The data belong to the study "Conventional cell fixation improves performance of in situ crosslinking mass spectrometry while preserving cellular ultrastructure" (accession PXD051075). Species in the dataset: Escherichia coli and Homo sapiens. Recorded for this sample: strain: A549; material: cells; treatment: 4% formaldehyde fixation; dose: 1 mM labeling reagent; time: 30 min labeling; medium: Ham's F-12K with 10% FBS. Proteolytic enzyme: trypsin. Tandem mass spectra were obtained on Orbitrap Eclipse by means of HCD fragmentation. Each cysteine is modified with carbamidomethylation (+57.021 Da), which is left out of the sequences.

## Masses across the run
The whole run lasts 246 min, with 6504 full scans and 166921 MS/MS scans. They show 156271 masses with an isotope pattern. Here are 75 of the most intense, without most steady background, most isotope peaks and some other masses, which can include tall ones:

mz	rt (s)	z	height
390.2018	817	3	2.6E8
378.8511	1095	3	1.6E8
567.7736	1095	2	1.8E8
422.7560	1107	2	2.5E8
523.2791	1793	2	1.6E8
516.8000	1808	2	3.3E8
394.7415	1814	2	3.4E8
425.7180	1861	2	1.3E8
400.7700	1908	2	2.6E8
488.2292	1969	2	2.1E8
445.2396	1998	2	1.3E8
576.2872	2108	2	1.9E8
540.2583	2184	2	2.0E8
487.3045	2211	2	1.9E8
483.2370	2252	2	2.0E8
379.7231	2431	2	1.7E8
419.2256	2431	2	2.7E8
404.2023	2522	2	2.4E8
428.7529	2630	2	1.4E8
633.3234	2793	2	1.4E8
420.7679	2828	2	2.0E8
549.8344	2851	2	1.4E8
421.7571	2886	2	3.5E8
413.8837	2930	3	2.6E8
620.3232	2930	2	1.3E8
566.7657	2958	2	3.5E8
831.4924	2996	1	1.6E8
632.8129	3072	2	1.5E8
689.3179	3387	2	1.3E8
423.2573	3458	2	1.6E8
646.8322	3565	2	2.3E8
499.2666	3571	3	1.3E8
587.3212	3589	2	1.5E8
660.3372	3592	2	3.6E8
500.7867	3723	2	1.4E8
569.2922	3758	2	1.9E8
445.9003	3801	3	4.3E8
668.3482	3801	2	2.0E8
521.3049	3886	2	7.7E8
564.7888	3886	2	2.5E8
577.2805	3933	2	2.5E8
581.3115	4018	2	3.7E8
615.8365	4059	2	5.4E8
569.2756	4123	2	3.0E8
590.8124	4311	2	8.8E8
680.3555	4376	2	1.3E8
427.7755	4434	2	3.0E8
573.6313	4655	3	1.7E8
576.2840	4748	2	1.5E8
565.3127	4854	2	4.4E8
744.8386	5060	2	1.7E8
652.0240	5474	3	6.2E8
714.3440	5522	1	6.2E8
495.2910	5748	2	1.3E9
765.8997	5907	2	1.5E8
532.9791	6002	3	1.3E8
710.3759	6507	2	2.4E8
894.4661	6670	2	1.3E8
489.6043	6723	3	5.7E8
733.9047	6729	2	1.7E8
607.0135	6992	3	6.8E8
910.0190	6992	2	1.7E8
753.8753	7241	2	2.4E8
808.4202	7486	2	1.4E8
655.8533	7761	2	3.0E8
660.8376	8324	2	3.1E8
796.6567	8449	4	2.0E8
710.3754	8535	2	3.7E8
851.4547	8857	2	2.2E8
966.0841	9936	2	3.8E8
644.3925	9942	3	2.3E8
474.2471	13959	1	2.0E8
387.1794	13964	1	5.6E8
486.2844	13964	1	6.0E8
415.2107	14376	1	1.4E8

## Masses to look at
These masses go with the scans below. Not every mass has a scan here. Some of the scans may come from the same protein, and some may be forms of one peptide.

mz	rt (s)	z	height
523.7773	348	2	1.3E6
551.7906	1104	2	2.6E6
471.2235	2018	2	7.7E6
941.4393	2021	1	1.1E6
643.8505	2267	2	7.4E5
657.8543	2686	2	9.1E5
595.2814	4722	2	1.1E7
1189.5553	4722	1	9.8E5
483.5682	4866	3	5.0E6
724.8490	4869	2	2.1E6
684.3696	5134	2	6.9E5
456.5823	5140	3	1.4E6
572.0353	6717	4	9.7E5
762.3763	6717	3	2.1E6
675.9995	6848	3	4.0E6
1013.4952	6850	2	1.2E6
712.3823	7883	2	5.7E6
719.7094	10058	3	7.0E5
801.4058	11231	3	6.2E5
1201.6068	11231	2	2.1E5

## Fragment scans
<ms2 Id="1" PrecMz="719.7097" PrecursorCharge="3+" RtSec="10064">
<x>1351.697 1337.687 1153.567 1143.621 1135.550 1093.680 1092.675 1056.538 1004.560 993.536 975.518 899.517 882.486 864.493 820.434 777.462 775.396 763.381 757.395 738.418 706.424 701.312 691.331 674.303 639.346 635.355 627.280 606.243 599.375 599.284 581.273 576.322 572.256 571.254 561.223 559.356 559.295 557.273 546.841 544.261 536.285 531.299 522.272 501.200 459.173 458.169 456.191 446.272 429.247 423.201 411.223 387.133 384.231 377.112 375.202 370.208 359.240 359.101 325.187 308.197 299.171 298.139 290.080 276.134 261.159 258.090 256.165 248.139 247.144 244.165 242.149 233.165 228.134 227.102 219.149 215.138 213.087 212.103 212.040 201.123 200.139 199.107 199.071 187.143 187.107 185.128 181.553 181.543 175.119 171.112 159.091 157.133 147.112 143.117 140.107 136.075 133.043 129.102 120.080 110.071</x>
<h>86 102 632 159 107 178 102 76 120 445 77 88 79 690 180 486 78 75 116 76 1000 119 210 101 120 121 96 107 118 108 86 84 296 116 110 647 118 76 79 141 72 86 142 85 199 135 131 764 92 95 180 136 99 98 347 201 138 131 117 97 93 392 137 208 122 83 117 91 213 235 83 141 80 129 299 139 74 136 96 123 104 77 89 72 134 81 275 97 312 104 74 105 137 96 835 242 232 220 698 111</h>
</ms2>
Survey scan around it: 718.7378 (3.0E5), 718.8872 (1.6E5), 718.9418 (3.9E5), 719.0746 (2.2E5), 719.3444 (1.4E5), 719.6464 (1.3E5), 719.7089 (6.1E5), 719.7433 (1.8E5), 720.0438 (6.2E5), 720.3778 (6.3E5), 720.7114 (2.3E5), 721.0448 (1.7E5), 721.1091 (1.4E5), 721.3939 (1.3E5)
Interpretation: VFQFLNAK[Propionyl]CESAFLSK[Propionyl]R, probability 90%
Assignments: {"y5": 706.424, "y3": 446.272, "immonium F": 120.080, "y7": 864.493, "y4": 559.356, "y9": 1153.567, "y6": 777.462, "y8": 993.536, "b3": 375.202, "y1": 175.119, "a2": 219.149, "immonium C(cam)": 133.043, "b2": 247.144, "internal-FQ": 276.134, "internal-NAK[Propionyl]": 370.208, "b7": 820.434, "b4": 522.272, "internal-FL-CO": 233.165, "y2": 359.240, "internal-CE": 290.080, "internal-CES-H2O": 359.101, "internal-LS": 201.123, "internal-FL": 261.159, "b5": 635.355, "b8": 1004.560, "internal-AK[Propionyl]": 256.165, "y9-H2O": 1135.550, "internal-LN-CO": 200.139, "y10": 1337.687, "internal-CES": 377.112, "internal-FQF": 423.201, "internal-LNA": 299.171, "y3-NH3": 429.247, "internal-FQ-CO": 248.139, "internal-LN": 228.134, "y8-H2O": 975.518, "internal-FQFL": 536.285}

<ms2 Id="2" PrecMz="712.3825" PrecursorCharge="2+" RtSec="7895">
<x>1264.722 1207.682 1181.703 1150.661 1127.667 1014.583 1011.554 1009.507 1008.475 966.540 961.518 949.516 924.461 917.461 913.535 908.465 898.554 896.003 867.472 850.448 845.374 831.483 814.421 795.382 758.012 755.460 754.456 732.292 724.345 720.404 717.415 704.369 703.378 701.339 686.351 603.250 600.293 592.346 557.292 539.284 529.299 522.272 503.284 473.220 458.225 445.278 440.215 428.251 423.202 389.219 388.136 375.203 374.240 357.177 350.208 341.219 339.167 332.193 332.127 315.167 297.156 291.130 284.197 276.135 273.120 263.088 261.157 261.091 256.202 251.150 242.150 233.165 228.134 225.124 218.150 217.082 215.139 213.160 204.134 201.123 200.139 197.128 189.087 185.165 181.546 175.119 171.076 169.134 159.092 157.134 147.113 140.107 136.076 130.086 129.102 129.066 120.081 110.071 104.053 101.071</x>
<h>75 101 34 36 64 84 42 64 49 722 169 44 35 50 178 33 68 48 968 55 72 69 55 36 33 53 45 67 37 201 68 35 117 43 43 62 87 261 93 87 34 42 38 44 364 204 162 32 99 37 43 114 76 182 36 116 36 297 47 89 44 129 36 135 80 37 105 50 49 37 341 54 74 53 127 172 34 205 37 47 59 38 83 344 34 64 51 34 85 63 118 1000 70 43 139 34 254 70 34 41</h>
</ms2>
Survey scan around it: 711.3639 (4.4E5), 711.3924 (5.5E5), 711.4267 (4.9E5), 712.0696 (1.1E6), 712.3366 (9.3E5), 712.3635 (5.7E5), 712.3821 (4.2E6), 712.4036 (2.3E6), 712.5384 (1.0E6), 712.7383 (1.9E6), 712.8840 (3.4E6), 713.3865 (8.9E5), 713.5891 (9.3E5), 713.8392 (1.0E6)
Interpretation: TDGK[Propionyl]VFQFLNAK, probability 90%
Assignments: {"y7": 867.472, "y8": 966.540, "b4": 458.225, "internal-GK[Propionyl]": 242.150, "y3": 332.193, "y5": 592.346, "immonium F": 120.081, "y4": 445.278, "y6": 720.404, "internal-DGK[Propionyl]": 357.177, "b2": 217.082, "b4-H2O": 440.215, "y1-H2O": 129.102, "internal-FQ": 276.135, "y2": 218.150, "y1": 147.113, "prec-H2O++": 703.378, "internal-GK[Propionyl]V": 341.219, "internal-VFQ": 375.203, "y10": 1207.682, "internal-FQF": 423.202, "b5": 557.292, "y3-NH3": 315.167, "b5-H2O": 539.284, "a2": 189.087, "internal-LN": 228.134, "y2-H2O": 200.139, "y7-NH3": 850.448, "internal-K[Propionyl]V-CO": 256.202, "y2-NH3": 201.123, "y8-NH3": 949.516, "b6-H2O": 686.351, "y1-NH3": 130.086, "internal-VFQF": 522.272, "immonium Q": 101.071, "internal-QFL": 389.219, "internal-K[Propionyl]V": 284.197, "y9": 1150.661, "a5": 529.299, "y4-NH3": 428.251}

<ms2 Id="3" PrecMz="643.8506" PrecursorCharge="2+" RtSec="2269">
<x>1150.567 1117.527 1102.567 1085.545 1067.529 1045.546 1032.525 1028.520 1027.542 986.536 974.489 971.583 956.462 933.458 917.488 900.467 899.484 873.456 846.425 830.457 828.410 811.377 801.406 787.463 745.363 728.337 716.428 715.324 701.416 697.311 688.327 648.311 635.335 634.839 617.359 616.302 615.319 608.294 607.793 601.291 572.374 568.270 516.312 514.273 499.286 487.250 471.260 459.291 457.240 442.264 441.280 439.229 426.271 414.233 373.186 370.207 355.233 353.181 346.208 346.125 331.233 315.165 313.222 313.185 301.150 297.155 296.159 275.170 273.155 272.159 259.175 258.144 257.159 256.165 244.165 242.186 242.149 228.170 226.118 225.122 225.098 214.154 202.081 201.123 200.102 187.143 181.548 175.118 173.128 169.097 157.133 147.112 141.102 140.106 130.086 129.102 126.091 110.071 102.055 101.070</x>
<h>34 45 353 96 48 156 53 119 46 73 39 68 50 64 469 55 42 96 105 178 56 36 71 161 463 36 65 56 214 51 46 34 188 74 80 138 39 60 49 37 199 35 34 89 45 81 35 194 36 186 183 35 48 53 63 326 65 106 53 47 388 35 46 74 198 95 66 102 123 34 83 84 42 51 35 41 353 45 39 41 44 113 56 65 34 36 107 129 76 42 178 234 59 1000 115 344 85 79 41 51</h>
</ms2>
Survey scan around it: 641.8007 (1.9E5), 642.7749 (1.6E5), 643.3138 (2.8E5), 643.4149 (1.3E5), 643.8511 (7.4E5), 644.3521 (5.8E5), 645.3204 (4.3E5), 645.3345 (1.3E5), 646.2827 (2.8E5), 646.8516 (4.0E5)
Interpretation: K[Propionyl]GQSEEIQK[Propionyl]K, probability 50%; alternatively [Propionyl]-KGQSEEIQK[Propionyl]K, probability 35%
Same sequence; the site is what is uncertain.
Assignments for the leading candidate: {"y7": 917.488, "y2": 331.233, "y9": 1102.567, "b2": 242.149, "y1-H2O": 129.102, "b3": 370.207, "y1": 147.112, "y5": 701.416, "y4": 572.374, "y3": 459.291, "prec-NH3++": 635.335, "y3-NH3": 442.264, "y3-H2O": 441.280, "y6": 830.457, "a1": 157.133, "y8": 1045.546, "y8-NH3": 1028.520, "y1-NH3": 130.086, "a2": 214.154, "b3-NH3": 353.181, "y9-NH3": 1085.545, "y8-H2O++": 514.273, "internal-QK[Propionyl]": 313.185, "prec-H2O++": 634.839, "b6": 715.324, "b7": 828.410, "y7-NH3": 900.467, "immonium Q": 101.070, "b6-H2O": 697.311, "b8": 956.462, "internal-IQK[Propionyl]": 426.271, "internal-SEE": 346.125, "y2-H2O": 313.222, "y8-H2O": 1027.542, "y7-H2O": 899.484, "b2-NH3": 225.122, "immonium E": 102.055, "b7-NH3": 811.377, "b4": 457.240, "b4-H2O": 439.229, "b5-H2O": 568.270}

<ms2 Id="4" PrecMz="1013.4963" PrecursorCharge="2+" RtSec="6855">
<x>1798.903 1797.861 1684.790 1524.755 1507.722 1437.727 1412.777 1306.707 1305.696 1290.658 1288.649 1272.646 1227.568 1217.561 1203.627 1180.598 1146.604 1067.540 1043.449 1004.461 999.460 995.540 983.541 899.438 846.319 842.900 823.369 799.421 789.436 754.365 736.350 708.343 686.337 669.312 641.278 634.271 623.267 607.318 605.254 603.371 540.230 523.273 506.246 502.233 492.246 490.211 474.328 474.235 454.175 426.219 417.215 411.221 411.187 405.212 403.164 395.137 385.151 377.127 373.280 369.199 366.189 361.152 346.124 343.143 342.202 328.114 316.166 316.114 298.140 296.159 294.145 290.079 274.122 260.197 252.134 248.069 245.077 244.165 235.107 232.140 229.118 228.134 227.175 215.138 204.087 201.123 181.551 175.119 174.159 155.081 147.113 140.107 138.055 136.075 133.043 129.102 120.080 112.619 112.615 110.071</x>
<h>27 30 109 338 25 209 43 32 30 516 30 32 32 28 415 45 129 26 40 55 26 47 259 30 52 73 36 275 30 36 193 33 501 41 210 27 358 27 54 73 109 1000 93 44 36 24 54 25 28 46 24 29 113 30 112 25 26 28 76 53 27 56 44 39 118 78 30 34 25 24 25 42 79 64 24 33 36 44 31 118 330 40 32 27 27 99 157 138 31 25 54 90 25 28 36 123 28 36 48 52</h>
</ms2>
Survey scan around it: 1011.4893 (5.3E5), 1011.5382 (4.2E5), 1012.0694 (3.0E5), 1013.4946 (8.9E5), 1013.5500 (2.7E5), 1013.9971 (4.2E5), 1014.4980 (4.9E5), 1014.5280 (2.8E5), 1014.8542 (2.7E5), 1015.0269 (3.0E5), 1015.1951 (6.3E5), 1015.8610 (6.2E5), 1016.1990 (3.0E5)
Interpretation: VELCSFSGYK[Propionyl]IYPGHGR, probability 90%
Assignments: {"y5": 523.273, "y11": 1290.658, "y6": 686.337, "y10": 1203.627, "y13": 1524.755, "b2": 229.118, "y7": 799.421, "y8": 983.541, "y12": 1437.727, "y1": 175.119, "y9": 1146.604, "b3": 342.202, "y2": 232.140, "internal-ELC": 403.164, "y14": 1684.790, "a2": 201.123, "y5-NH3": 506.246, "internal-LC": 274.122, "y14++": 842.900, "internal-LCS": 361.152, "y3": 369.199, "immonium H": 110.071, "y4": 426.219, "b4": 502.233, "y6-NH3": 669.312, "b9": 1043.449, "internal-LCS-H2O": 343.143, "b7": 823.369, "immonium C(cam)": 133.043, "internal-SGYK[Propionyl]": 492.246, "y13-NH3++": 754.365, "internal-CS": 248.069, "b10": 1227.568, "y11-H2O": 1272.646, "internal-SF": 235.107, "internal-GYK[Propionyl]": 405.212, "y15": 1797.861, "y15++": 899.438, "immonium Y": 136.075, "internal-CSF-H2O": 377.127, "immonium F": 120.080, "internal-ELC-H2O": 385.151, "a4": 474.235, "internal-CSF": 395.137, "internal-PG": 155.081, "y13-NH3": 1507.722}

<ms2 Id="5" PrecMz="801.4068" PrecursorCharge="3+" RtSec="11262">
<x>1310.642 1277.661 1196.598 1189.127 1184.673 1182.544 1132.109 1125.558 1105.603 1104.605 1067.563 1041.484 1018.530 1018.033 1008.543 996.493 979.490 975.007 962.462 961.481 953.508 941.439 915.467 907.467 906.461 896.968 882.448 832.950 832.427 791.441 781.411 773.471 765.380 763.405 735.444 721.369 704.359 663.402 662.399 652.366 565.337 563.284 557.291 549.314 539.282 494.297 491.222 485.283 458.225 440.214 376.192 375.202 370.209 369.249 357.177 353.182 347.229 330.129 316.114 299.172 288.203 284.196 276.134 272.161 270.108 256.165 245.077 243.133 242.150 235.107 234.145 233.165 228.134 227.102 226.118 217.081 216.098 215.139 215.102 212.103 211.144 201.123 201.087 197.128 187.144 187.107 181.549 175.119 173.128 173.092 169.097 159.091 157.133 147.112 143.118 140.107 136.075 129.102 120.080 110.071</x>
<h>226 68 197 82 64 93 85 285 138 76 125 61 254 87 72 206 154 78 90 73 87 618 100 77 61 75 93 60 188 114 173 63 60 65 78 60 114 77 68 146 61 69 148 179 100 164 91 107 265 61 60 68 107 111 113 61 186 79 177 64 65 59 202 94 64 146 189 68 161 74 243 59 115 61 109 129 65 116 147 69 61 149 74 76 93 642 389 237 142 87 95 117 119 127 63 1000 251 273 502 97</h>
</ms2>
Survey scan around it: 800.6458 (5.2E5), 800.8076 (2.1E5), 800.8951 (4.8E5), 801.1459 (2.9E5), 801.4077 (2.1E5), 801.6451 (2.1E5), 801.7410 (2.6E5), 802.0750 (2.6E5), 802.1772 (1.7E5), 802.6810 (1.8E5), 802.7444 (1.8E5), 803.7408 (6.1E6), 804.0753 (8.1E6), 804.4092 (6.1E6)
Compared with scan 2, the neutral mass is about 978.45 Da heavier. Recurring here: that scan's b2, b4, b5 and y1. Moved by the same mass: scan 2's y2 to 1196.598 (y10 here), y3 to 1310.642 (y11 here).
Interpretation: TDGK[Propionyl]VFQFLNAK[Propionyl]CESAFLSK, probability 90%
Assignments: {"y8": 941.439, "immonium F": 120.080, "y9": 1125.558, "y1-H2O": 129.102, "b4": 458.225, "y2": 234.145, "y11": 1310.642, "y10": 1196.598, "b7": 832.427, "y3": 347.229, "y7": 781.411, "y4": 494.297, "b8": 979.490, "b5": 557.291, "y6": 652.366, "b2": 217.081, "y1": 147.112, "b6": 704.359, "internal-DGK[Propionyl]": 357.177, "internal-NAK[Propionyl]": 370.209, "b5-H2O": 539.282, "b8-NH3": 962.462, "b8-H2O": 961.481, "y9++": 563.284, "b11": 1277.661, "internal-VFQ": 375.202, "y7-H2O": 763.405, "internal-LNA": 299.172, "y5": 565.337, "b4-H2O": 440.214}

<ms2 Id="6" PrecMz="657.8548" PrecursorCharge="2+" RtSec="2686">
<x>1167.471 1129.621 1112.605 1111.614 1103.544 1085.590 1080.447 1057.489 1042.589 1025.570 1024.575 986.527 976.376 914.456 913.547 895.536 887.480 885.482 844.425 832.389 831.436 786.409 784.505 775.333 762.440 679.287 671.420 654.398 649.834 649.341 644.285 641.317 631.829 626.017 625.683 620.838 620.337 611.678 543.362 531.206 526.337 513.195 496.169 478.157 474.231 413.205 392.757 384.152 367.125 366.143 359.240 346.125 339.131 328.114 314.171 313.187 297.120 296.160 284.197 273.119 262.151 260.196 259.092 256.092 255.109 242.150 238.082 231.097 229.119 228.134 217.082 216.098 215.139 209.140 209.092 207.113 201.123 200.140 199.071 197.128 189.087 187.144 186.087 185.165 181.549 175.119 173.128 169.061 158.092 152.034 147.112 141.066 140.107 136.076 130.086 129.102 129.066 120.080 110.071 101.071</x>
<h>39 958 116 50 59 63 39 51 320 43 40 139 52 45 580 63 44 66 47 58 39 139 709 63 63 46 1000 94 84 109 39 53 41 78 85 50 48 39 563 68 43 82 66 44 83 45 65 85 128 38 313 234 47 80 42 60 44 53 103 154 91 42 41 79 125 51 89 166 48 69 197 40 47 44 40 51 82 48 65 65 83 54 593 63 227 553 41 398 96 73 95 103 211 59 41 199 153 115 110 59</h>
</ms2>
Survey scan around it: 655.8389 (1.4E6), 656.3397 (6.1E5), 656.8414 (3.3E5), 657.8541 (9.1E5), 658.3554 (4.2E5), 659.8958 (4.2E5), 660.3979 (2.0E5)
Interpretation: GQSEEIQK[Propionyl]K[Propionyl]R, probability 90%
Assignments: {"y4": 671.420, "y8": 1129.621, "y5": 784.505, "b2": 186.087, "y6": 913.547, "y3": 543.362, "y1": 175.119, "b2-NH3": 169.061, "y7": 1042.589, "y2": 359.240, "internal-SEE": 346.125, "internal-SE": 217.082, "internal-EE-CO": 231.097, "b3": 273.119, "b3-H2O": 255.109, "y8-NH3": 1112.605, "prec-NH3++": 649.341, "a2": 158.092, "y4-NH3": 654.398, "b4-H2O": 384.152, "internal-SE-CO": 189.087, "b5-H2O": 513.195, "internal-SEE-H2O": 328.114, "b3-NH3": 256.092, "b5": 531.206, "internal-SE-H2O": 199.071, "y5++": 392.757, "y6-H2O": 895.536, "internal-QK[Propionyl]": 313.187, "immonium Q": 101.071, "internal-IQ": 242.150, "y9-H2O++ isotope": 620.838, "y8-H2O": 1111.614, "y9-H2O++": 620.337, "y3-NH3": 526.337, "y7-NH3": 1025.570, "internal-EE": 259.092, "internal-QS": 216.098, "y7-H2O": 1024.575, "b6": 644.285}

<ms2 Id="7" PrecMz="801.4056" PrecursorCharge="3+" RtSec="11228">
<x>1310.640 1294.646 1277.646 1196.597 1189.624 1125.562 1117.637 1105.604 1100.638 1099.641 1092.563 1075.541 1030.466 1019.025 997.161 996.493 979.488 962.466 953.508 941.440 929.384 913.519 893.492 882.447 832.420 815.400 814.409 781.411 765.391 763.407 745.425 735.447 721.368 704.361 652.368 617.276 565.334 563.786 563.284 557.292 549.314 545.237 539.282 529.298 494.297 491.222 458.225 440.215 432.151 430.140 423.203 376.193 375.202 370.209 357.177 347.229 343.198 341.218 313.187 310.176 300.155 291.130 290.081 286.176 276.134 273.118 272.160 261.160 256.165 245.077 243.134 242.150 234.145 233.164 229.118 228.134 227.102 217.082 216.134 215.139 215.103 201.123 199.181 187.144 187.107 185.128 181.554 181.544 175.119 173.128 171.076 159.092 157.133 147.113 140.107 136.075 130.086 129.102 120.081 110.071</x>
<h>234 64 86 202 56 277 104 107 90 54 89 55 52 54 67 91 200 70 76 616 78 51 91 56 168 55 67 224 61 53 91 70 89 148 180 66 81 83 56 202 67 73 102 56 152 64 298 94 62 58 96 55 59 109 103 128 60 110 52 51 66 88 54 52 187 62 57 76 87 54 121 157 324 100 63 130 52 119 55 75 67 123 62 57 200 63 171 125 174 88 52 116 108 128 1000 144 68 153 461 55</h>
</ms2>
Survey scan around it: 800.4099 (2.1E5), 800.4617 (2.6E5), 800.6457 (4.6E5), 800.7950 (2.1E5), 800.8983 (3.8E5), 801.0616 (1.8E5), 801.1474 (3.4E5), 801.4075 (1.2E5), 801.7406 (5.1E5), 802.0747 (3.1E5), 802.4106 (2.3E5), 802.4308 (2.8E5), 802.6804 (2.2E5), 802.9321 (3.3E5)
Same precursor as scan 5. Shared peaks include scan 5's y5, y6, y7, y8, y9, y9++, y10 and y11.
Interpretation: TDGK[Propionyl]VFQFLNAK[Propionyl]CESAFLSK, probability 90%
Assignments: {"y8": 941.440, "immonium F": 120.081, "y2": 234.145, "b4": 458.225, "y9": 1125.562, "y11": 1310.640, "y7": 781.411, "y10": 1196.597, "b5": 557.292, "b8": 979.488, "internal-FQ": 276.134, "y6": 652.368, "b7": 832.420, "internal-GK[Propionyl]": 242.150, "y1-H2O": 129.102, "y4": 494.297, "b6": 704.361, "internal-LN": 228.134, "y3": 347.229, "y1": 147.113, "internal-LS": 201.123, "b2": 217.082, "internal-GK[Propionyl]V": 341.218, "internal-NAK[Propionyl]": 370.209, "internal-DGK[Propionyl]": 357.177, "b5-H2O": 539.282, "internal-FL-CO": 233.164, "internal-FQF": 423.203, "b4-H2O": 440.215, "b9": 1092.563, "internal-LS-CO": 173.128, "internal-AK[Propionyl]": 256.165, "b11": 1277.646, "y5": 565.334, "internal-FL": 261.160, "internal-AK[Propionyl]CE": 545.237, "b8-NH3": 962.466, "y1-NH3": 130.086, "b7-H2O": 814.409, "internal-VFQ": 375.202, "a5": 529.298, "y9++": 563.284, "y2-H2O": 216.134, "b9-NH3": 1075.541, "b7-NH3": 815.400, "internal-CE": 290.081}

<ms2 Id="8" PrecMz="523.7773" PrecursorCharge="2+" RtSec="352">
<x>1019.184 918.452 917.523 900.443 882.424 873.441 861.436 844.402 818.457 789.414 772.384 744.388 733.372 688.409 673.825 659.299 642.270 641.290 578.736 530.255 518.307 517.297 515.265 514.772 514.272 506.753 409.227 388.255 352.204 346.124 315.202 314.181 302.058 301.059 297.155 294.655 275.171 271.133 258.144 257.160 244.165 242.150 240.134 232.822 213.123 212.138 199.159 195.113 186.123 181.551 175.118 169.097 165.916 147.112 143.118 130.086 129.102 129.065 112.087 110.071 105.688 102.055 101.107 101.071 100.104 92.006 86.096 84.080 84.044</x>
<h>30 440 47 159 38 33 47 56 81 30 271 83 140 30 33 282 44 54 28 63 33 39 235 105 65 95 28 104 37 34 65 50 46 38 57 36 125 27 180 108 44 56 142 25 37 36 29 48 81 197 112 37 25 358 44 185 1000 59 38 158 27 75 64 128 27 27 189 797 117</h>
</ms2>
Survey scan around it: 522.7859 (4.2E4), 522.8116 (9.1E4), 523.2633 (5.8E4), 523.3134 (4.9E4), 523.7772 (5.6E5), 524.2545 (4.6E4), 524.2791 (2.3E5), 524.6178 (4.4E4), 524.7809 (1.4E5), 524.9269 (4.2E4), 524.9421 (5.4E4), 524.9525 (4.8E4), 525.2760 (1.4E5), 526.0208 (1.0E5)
Interpretation: KGQSEEIQK, probability 99%
Assignments: {"y1-H2O": 129.102, "immonium K-NH3": 84.080, "y8": 918.452, "y1": 147.112, "b6": 659.299, "b7": 772.384, "prec-NH3++": 515.265, "immonium L/I": 86.096, "y1-NH3": 130.086, "y2-NH3": 258.144, "b8": 900.443, "y6": 733.372, "immonium Q": 101.071, "y2": 275.171, "immonium E-H2O": 84.044, "y2-H2O": 257.160, "prec-H2O++": 514.772, "y3": 388.255, "a7": 744.388, "b2": 186.123, "immonium E": 102.055, "a1": 101.107, "b5": 530.255, "b3-NH3": 297.155, "internal-IQ": 242.150, "y7-NH3": 844.402, "b6-H2O": 641.290, "b3": 314.181, "y7": 861.436, "b6-NH3": 642.270, "y4": 517.297, "b8-H2O": 882.424, "b2-NH3": 169.097, "internal-SEE": 346.124}

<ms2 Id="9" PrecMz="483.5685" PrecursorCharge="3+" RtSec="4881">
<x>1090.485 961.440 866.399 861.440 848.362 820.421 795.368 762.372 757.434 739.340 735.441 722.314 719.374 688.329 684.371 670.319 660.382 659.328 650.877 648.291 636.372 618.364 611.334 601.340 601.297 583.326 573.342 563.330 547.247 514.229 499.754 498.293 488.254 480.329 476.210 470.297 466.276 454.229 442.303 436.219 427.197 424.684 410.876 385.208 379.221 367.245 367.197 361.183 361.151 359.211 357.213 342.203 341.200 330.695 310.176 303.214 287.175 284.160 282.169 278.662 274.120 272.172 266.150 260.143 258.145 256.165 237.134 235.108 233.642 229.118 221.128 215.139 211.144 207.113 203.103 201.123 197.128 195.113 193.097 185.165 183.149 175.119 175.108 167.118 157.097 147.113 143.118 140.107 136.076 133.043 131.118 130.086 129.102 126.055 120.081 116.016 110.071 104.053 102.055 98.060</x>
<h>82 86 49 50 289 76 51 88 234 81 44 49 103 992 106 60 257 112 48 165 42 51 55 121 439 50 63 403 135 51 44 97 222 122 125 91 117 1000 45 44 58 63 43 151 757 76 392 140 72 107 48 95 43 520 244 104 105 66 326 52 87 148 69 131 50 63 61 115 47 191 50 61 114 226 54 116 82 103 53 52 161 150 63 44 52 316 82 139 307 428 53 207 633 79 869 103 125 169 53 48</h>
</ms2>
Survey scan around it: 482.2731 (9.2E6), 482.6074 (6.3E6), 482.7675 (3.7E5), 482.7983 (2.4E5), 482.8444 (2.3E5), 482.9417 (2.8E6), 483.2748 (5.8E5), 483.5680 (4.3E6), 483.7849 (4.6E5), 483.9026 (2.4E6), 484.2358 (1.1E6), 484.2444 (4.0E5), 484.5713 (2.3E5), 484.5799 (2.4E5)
Interpretation: MKVELCSFSGYK, probability 99%
Assignments: {"y4": 454.229, "y6": 688.329, "immonium F": 120.081, "y1-H2O": 129.102, "y5": 601.297, "immonium C(cam)": 133.043, "y3": 367.197, "y1": 147.113, "immonium Y": 136.076, "y7": 848.362, "y2": 310.176, "internal-SF-CO": 207.113, "b4": 488.254, "y1-NH3": 130.086, "internal-VE": 229.118, "immonium M": 104.053, "b2": 260.143, "b5": 601.340, "internal-VE-CO": 201.123, "internal-SF": 235.108, "y11++": 659.328, "b3": 359.211, "internal-VEL": 342.203, "internal-KVEL": 470.297, "internal-LC": 274.120, "y8": 961.440, "y9": 1090.485, "internal-LCS": 361.151, "a5": 573.342, "y7++": 424.684, "y6-H2O": 670.319, "immonium E": 102.055, "b5-H2O": 583.326, "internal-KVE": 357.213, "y4-H2O": 436.219, "b3-H2O": 341.200}
Likely co-fragmented peptide: TTPSVVAFTADGER, 3+, precursor 484.24. Ions: y1 175.119, b2 203.103, y3 361.183, y4 476.210, y5 547.247, y6 648.291, y7 795.368, y8 866.399

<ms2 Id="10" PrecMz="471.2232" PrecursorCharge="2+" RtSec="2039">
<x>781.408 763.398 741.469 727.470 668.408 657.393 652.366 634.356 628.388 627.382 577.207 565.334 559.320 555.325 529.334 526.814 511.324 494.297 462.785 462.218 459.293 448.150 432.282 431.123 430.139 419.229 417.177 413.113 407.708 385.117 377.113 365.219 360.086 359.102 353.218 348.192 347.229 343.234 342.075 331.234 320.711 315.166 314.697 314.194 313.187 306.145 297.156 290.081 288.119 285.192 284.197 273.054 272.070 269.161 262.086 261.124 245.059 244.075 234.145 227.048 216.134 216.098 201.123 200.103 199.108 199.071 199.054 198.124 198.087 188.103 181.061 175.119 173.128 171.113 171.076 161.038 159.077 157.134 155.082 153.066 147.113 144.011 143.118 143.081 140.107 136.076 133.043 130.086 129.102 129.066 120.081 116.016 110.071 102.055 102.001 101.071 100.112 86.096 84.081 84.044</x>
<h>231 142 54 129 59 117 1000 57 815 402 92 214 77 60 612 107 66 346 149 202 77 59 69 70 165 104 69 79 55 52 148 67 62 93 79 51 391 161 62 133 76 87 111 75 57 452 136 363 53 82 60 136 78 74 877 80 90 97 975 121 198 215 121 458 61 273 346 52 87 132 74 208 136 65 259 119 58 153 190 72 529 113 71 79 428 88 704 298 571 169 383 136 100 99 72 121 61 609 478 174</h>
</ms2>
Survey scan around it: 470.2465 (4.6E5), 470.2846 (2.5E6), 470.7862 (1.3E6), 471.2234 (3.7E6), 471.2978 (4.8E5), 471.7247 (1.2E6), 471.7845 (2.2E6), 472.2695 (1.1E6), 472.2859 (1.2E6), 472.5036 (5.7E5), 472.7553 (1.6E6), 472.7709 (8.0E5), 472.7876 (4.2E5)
Compared with scan 7, the neutral mass is about 1460.76 Da lighter. Recurring here: that scan's y1, y2, y3, y4, y5, y6 and y7.
Interpretation: CESAFLSK, probability 99%
Assignments: {"y6": 652.366, "y2": 234.145, "a2": 262.086, "a1": 133.043, "immonium L/I": 86.096, "y1-H2O": 129.102, "y1": 147.113, "immonium K-NH3": 84.081, "internal-SAF": 306.145, "y3": 347.229, "immonium F": 120.081, "b2": 290.081, "y4": 494.297, "y1-NH3": 130.086, "y7": 781.408, "y5": 565.334, "prec-H2O++": 462.218, "y2-H2O": 216.134, "immonium E-H2O": 84.044, "b4-H2O": 430.139, "b3": 377.113, "y7-H2O": 763.398, "internal-LS-CO": 173.128, "internal-LS": 201.123, "internal-SAFL": 419.229, "immonium E": 102.055, "b3-H2O": 359.102, "b5-H2O": 577.207, "b2-H2O": 272.070, "b4": 448.150, "internal-SA": 159.077, "y6-H2O": 634.356, "internal-ESA": 288.119, "internal-FLS": 348.192}

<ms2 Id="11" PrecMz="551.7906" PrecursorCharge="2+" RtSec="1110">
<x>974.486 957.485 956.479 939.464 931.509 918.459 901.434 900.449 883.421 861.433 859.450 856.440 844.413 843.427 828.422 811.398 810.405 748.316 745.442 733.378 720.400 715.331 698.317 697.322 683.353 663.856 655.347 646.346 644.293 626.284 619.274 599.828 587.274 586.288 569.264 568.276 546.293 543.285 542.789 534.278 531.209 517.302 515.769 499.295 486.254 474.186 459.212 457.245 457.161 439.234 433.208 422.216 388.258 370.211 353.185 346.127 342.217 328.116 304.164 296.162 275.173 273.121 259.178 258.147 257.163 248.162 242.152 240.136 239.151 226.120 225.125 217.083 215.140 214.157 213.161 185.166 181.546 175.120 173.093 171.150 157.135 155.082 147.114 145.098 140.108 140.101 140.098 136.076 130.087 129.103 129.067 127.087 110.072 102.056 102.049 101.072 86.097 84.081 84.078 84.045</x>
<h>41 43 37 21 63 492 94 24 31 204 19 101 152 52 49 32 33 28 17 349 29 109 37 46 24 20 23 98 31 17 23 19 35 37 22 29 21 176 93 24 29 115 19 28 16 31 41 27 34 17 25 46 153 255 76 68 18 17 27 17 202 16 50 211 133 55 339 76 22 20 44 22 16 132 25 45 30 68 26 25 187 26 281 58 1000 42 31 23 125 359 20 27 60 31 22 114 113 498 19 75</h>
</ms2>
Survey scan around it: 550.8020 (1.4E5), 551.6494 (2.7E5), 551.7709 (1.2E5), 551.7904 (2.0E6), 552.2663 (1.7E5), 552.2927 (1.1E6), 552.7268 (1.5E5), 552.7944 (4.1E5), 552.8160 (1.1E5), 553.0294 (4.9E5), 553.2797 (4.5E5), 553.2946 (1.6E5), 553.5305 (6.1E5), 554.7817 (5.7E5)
Relative to scan 8, the neutral mass is about 56.03 Da heavier. The peaks in common include scan 8's y1, y2, y3, y4, y6, y7 and y8. Moved by the same mass: scan 8's b2 to 242.152, b3 to 370.211, b5 to 586.288, b6 to 715.331, b7 to 828.422.
Interpretation: [Propionyl]-KGQSEEIQK, probability 90%
Assignments: {"immonium K-NH3": 84.081, "y8": 918.459, "y1-H2O": 129.103, "y6": 733.378, "b2": 242.152, "y1": 147.114, "b3": 370.211, "y2-NH3": 258.147, "y7": 861.433, "y2": 275.173, "a1": 157.135, "prec-NH3++": 543.285, "y3": 388.258, "y7-NH3": 844.413, "y2-H2O": 257.163, "a2": 214.157, "y1-NH3": 130.087, "y4": 517.302, "immonium Q": 101.072, "immonium L/I": 86.097, "b6": 715.331, "y5": 646.346, "y8-NH3": 901.434, "prec-H2O++": 542.789, "b3-NH3": 353.185, "immonium E-H2O": 84.045, "internal-SEE": 346.127, "y7-H2O": 843.427, "b7": 828.422, "b6-H2O": 697.322, "y7-H2O++": 422.216, "b2-NH3": 225.125, "b8 isotope": 957.485, "internal-SEEI": 459.212, "b5": 586.288, "b8": 956.479, "b7-H2O": 810.405, "b7-NH3": 811.398, "immonium E": 102.056, "internal-QSEE": 474.186, "b5-H2O": 568.276, "y4-H2O": 499.295, "b4": 457.245, "y8-H2O": 900.449, "internal-SE": 217.083, "b5-NH3": 569.264, "a3": 342.217, "internal-SEE-H2O": 328.116, "b4-H2O": 439.234, "internal-GQS": 273.121}

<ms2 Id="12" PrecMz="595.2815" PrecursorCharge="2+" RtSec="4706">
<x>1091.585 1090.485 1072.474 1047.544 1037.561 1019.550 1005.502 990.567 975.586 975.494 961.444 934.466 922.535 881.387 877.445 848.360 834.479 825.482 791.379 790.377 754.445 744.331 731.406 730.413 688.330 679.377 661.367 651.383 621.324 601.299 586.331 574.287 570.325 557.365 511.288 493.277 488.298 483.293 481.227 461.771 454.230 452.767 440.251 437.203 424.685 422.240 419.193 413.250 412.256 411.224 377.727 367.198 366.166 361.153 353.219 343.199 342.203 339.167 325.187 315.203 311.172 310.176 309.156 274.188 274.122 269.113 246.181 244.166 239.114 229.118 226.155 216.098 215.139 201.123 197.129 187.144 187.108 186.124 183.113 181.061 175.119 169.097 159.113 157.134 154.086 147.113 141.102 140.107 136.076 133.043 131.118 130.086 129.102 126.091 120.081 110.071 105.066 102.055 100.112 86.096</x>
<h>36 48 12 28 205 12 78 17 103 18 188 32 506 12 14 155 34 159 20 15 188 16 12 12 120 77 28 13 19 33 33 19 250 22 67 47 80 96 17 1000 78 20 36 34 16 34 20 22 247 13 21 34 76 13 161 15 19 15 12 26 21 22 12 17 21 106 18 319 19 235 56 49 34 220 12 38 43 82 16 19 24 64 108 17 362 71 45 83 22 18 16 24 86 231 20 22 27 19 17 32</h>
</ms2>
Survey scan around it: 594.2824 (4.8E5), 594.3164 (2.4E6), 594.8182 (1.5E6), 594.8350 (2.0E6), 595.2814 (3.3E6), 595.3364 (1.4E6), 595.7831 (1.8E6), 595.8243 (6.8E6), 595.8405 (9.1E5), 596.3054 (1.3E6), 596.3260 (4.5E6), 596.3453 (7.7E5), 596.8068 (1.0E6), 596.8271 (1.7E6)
Compared with scan 9, the neutral mass is about 259.14 Da lighter. Recurring here: that scan's y3, y4, y5, y6, y7, y7++, y8 and y9. Shifted by that mass: that scan's b4 to 229.118 (b2 here), b5 to 342.203 (b3 here).
Interpretation: VELCSFSGYK, probability 99%
Assignments: {"b2": 229.118, "a2": 201.123, "y8": 961.444, "y7": 848.360, "y6": 688.330, "y1-H2O": 129.102, "y4": 454.230, "y1": 147.113, "y9": 1090.485, "y4-NH3": 437.203, "y3": 367.198, "y5": 601.299, "immonium L/I": 86.096, "y1-NH3": 130.086, "immonium Y": 136.076, "y2": 310.176, "immonium F": 120.081, "b3": 342.203, "immonium E": 102.055, "immonium C(cam)": 133.043, "y8++": 481.227, "y7++": 424.685, "y9-H2O": 1072.474}

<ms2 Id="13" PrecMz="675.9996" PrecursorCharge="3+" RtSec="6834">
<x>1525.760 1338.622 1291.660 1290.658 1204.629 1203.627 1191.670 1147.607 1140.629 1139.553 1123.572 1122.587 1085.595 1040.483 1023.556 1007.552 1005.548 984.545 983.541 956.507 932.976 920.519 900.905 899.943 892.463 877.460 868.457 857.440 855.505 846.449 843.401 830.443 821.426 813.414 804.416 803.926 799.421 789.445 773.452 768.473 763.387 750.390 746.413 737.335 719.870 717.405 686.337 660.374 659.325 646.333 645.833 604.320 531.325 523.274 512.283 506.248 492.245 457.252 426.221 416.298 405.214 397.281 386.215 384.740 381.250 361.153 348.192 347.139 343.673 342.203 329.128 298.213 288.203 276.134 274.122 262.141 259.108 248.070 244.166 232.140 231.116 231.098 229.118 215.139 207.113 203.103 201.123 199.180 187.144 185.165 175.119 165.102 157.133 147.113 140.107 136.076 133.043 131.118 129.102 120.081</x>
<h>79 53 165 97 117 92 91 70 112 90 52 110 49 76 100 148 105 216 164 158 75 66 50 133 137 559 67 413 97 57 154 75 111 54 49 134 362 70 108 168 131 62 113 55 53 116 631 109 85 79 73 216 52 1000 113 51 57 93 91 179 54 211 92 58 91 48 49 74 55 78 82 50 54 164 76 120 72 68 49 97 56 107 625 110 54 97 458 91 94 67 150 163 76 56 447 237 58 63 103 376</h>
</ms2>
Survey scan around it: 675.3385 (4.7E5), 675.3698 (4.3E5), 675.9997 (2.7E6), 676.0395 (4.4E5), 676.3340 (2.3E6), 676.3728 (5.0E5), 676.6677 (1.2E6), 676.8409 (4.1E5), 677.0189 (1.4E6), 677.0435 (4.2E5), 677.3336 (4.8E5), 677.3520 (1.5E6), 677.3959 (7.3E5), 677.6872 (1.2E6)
Same neutral mass as scan 4, in a different charge state and at about the same time. The peaks in common include scan 4's y2, y4, y5, y6, y7, y8, y10 and y11.
Interpretation: VELCSFSGYK[Propionyl]IYPGHGR, probability 90%
Assignments: {"y5": 523.274, "y6": 686.337, "b2": 229.118, "a2": 201.123, "immonium F": 120.081, "y7": 799.421, "immonium Y": 136.076, "y8": 983.541, "y1": 175.119, "y5++": 262.141, "y10 isotope": 1204.629, "y2": 232.140, "y11": 1290.658, "y10": 1203.627, "y4": 426.221, "y11++ isotope": 646.333, "b3": 342.203, "y11++": 645.833, "immonium C(cam)": 133.043, "internal-SGYK[Propionyl]": 492.245, "y6++": 343.673, "internal-GYK[Propionyl]": 405.214, "y5-NH3": 506.248, "internal-LCS": 361.153}

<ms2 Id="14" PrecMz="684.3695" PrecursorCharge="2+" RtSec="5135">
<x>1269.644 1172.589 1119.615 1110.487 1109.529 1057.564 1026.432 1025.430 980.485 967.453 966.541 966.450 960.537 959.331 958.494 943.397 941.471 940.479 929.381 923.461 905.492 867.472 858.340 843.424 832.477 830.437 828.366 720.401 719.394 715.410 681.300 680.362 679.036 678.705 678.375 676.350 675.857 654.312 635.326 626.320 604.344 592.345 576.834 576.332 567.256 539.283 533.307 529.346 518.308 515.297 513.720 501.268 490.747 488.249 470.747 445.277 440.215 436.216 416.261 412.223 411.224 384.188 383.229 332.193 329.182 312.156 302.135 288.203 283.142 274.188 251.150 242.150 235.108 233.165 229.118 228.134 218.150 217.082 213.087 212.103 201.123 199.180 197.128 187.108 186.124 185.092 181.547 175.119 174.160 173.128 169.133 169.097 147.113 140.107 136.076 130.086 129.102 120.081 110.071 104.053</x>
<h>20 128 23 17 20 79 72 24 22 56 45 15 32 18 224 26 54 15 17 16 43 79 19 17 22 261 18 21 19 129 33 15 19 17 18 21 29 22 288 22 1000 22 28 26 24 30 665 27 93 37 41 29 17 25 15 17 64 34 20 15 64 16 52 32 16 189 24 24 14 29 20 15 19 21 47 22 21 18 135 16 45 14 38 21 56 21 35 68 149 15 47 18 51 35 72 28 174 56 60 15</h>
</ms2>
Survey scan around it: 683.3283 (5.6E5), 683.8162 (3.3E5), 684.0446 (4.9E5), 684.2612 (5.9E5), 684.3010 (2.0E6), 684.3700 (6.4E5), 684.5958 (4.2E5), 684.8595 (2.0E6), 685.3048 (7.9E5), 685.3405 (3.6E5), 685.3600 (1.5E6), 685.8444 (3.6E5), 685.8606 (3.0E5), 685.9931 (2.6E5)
Relative to scan 2, the neutral mass is about 56.03 Da lighter. Shared peaks include scan 2's y1, y2, y3, y4, y5, y6, y7 and y8. Moved by the same mass: that scan's b5 to 501.268.
Interpretation: TDGKVFQFLNAK, probability 90%
Assignments: {"y1-H2O": 129.102, "y7": 867.472, "immonium F": 120.081, "y1": 147.113, "y2-NH3": 201.123, "y8": 966.541, "y3": 332.193, "prec-NH3++": 675.857, "b5": 501.268, "y10++ isotope": 576.834, "y1-NH3": 130.086, "y10++": 576.332, "y5": 592.345, "y2": 218.150, "y6": 720.401, "b2": 217.082, "y4": 445.277, "b4-H2O": 384.188, "b8": 923.461}
Likely co-fragmented peptide: VPDVQDGELQLR, 2+, precursor 684.86. Ions: y1 175.119, b2 197.128, y2 288.203, b3 312.156, b4 411.224, y3 416.261, y4 529.346, b5 539.283, b6 654.312, y6 715.410, y7 830.437, y8 958.494, y9 1057.564, y10 1172.589, y11 1269.644

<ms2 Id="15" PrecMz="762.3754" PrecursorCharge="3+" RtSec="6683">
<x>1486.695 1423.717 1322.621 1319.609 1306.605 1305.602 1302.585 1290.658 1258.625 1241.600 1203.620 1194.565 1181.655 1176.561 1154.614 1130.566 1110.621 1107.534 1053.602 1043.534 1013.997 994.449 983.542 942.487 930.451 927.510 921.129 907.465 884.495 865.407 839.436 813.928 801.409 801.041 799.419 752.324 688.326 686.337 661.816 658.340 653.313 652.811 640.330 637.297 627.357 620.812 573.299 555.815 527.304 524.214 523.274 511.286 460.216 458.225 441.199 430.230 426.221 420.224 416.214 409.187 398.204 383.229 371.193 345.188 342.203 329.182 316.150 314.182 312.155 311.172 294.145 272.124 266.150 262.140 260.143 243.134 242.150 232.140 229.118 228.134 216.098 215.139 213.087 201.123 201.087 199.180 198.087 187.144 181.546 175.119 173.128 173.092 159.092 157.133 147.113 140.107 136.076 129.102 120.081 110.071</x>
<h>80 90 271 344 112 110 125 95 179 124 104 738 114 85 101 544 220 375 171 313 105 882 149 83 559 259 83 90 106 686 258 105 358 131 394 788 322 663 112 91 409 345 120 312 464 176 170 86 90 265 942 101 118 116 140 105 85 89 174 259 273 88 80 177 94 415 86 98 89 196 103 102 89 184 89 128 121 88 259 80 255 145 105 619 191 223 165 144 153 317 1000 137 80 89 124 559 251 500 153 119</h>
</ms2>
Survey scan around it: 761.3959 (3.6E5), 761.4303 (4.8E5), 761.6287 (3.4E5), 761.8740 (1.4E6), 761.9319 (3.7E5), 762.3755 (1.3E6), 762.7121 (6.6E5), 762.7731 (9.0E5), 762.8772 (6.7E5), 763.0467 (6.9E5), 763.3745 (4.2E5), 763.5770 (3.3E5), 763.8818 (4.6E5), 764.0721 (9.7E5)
Compared with scan 4, this peptide measures about 259.13 Da heavier. Shared peaks include scan 4's y2, y4, y5, y6, y7, y8, y10 and y11. Shifted by that mass: that scan's b9 to 1302.585 (b11 here), b10 to 1486.695 (b12 here).
Interpretation: MKVELCSFSGYK[Propionyl]IYPGHGR, probability 90%
Assignments: {"y5": 523.274, "y6": 686.337, "b15++": 930.451, "y7": 799.419, "y1": 175.119, "immonium Y": 136.076, "y5++": 262.140, "immonium F": 120.081, "y8": 983.542, "b11": 1302.585, "immonium H": 110.071, "y10": 1203.620, "y11": 1290.658, "internal-VEL": 342.203, "b2": 260.143, "y2": 232.140, "y4": 426.221, "b12": 1486.695}

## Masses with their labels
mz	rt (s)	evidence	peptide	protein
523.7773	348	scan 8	KGQSEEIQK	RPL24
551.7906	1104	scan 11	[Propionyl]-KGQSEEIQK	RPL24
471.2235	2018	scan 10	CESAFLSK	RPL24
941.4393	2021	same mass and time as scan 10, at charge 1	CESAFLSK	RPL24
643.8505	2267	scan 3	K[Propionyl]GQSEEIQK[Propionyl]K (site uncertain)	RPL24
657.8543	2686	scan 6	GQSEEIQK[Propionyl]K[Propionyl]R	RPL24
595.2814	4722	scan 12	VELCSFSGYK	RPL24
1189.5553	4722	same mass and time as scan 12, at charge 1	VELCSFSGYK	RPL24
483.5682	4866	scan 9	MKVELCSFSGYK	RPL24
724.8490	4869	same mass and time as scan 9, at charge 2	MKVELCSFSGYK	RPL24
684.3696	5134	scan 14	TDGKVFQFLNAK	RPL24
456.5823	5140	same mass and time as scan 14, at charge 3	TDGKVFQFLNAK	RPL24
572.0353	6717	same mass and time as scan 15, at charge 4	MKVELCSFSGYK[Propionyl]IYPGHGR	RPL24
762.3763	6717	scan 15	MKVELCSFSGYK[Propionyl]IYPGHGR	RPL24
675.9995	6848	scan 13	VELCSFSGYK[Propionyl]IYPGHGR	RPL24
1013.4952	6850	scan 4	VELCSFSGYK[Propionyl]IYPGHGR	RPL24
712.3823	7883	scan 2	TDGK[Propionyl]VFQFLNAK	RPL24
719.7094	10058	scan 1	VFQFLNAK[Propionyl]CESAFLSK[Propionyl]R	RPL24
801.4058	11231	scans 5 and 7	TDGK[Propionyl]VFQFLNAK[Propionyl]CESAFLSK	RPL24
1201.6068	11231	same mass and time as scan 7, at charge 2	TDGK[Propionyl]VFQFLNAK[Propionyl]CESAFLSK	RPL24

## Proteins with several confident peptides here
- Scans 1, 2, 3, 4, 5, 6, 7, 8, 9, 10, 11, 12, 13, 14 and 15: 11 peptides of Large ribosomal subunit protein eL24 (RPL24, P83731). These scans cover residues 1-19, 24-44 and 61-71 of its 157 residues.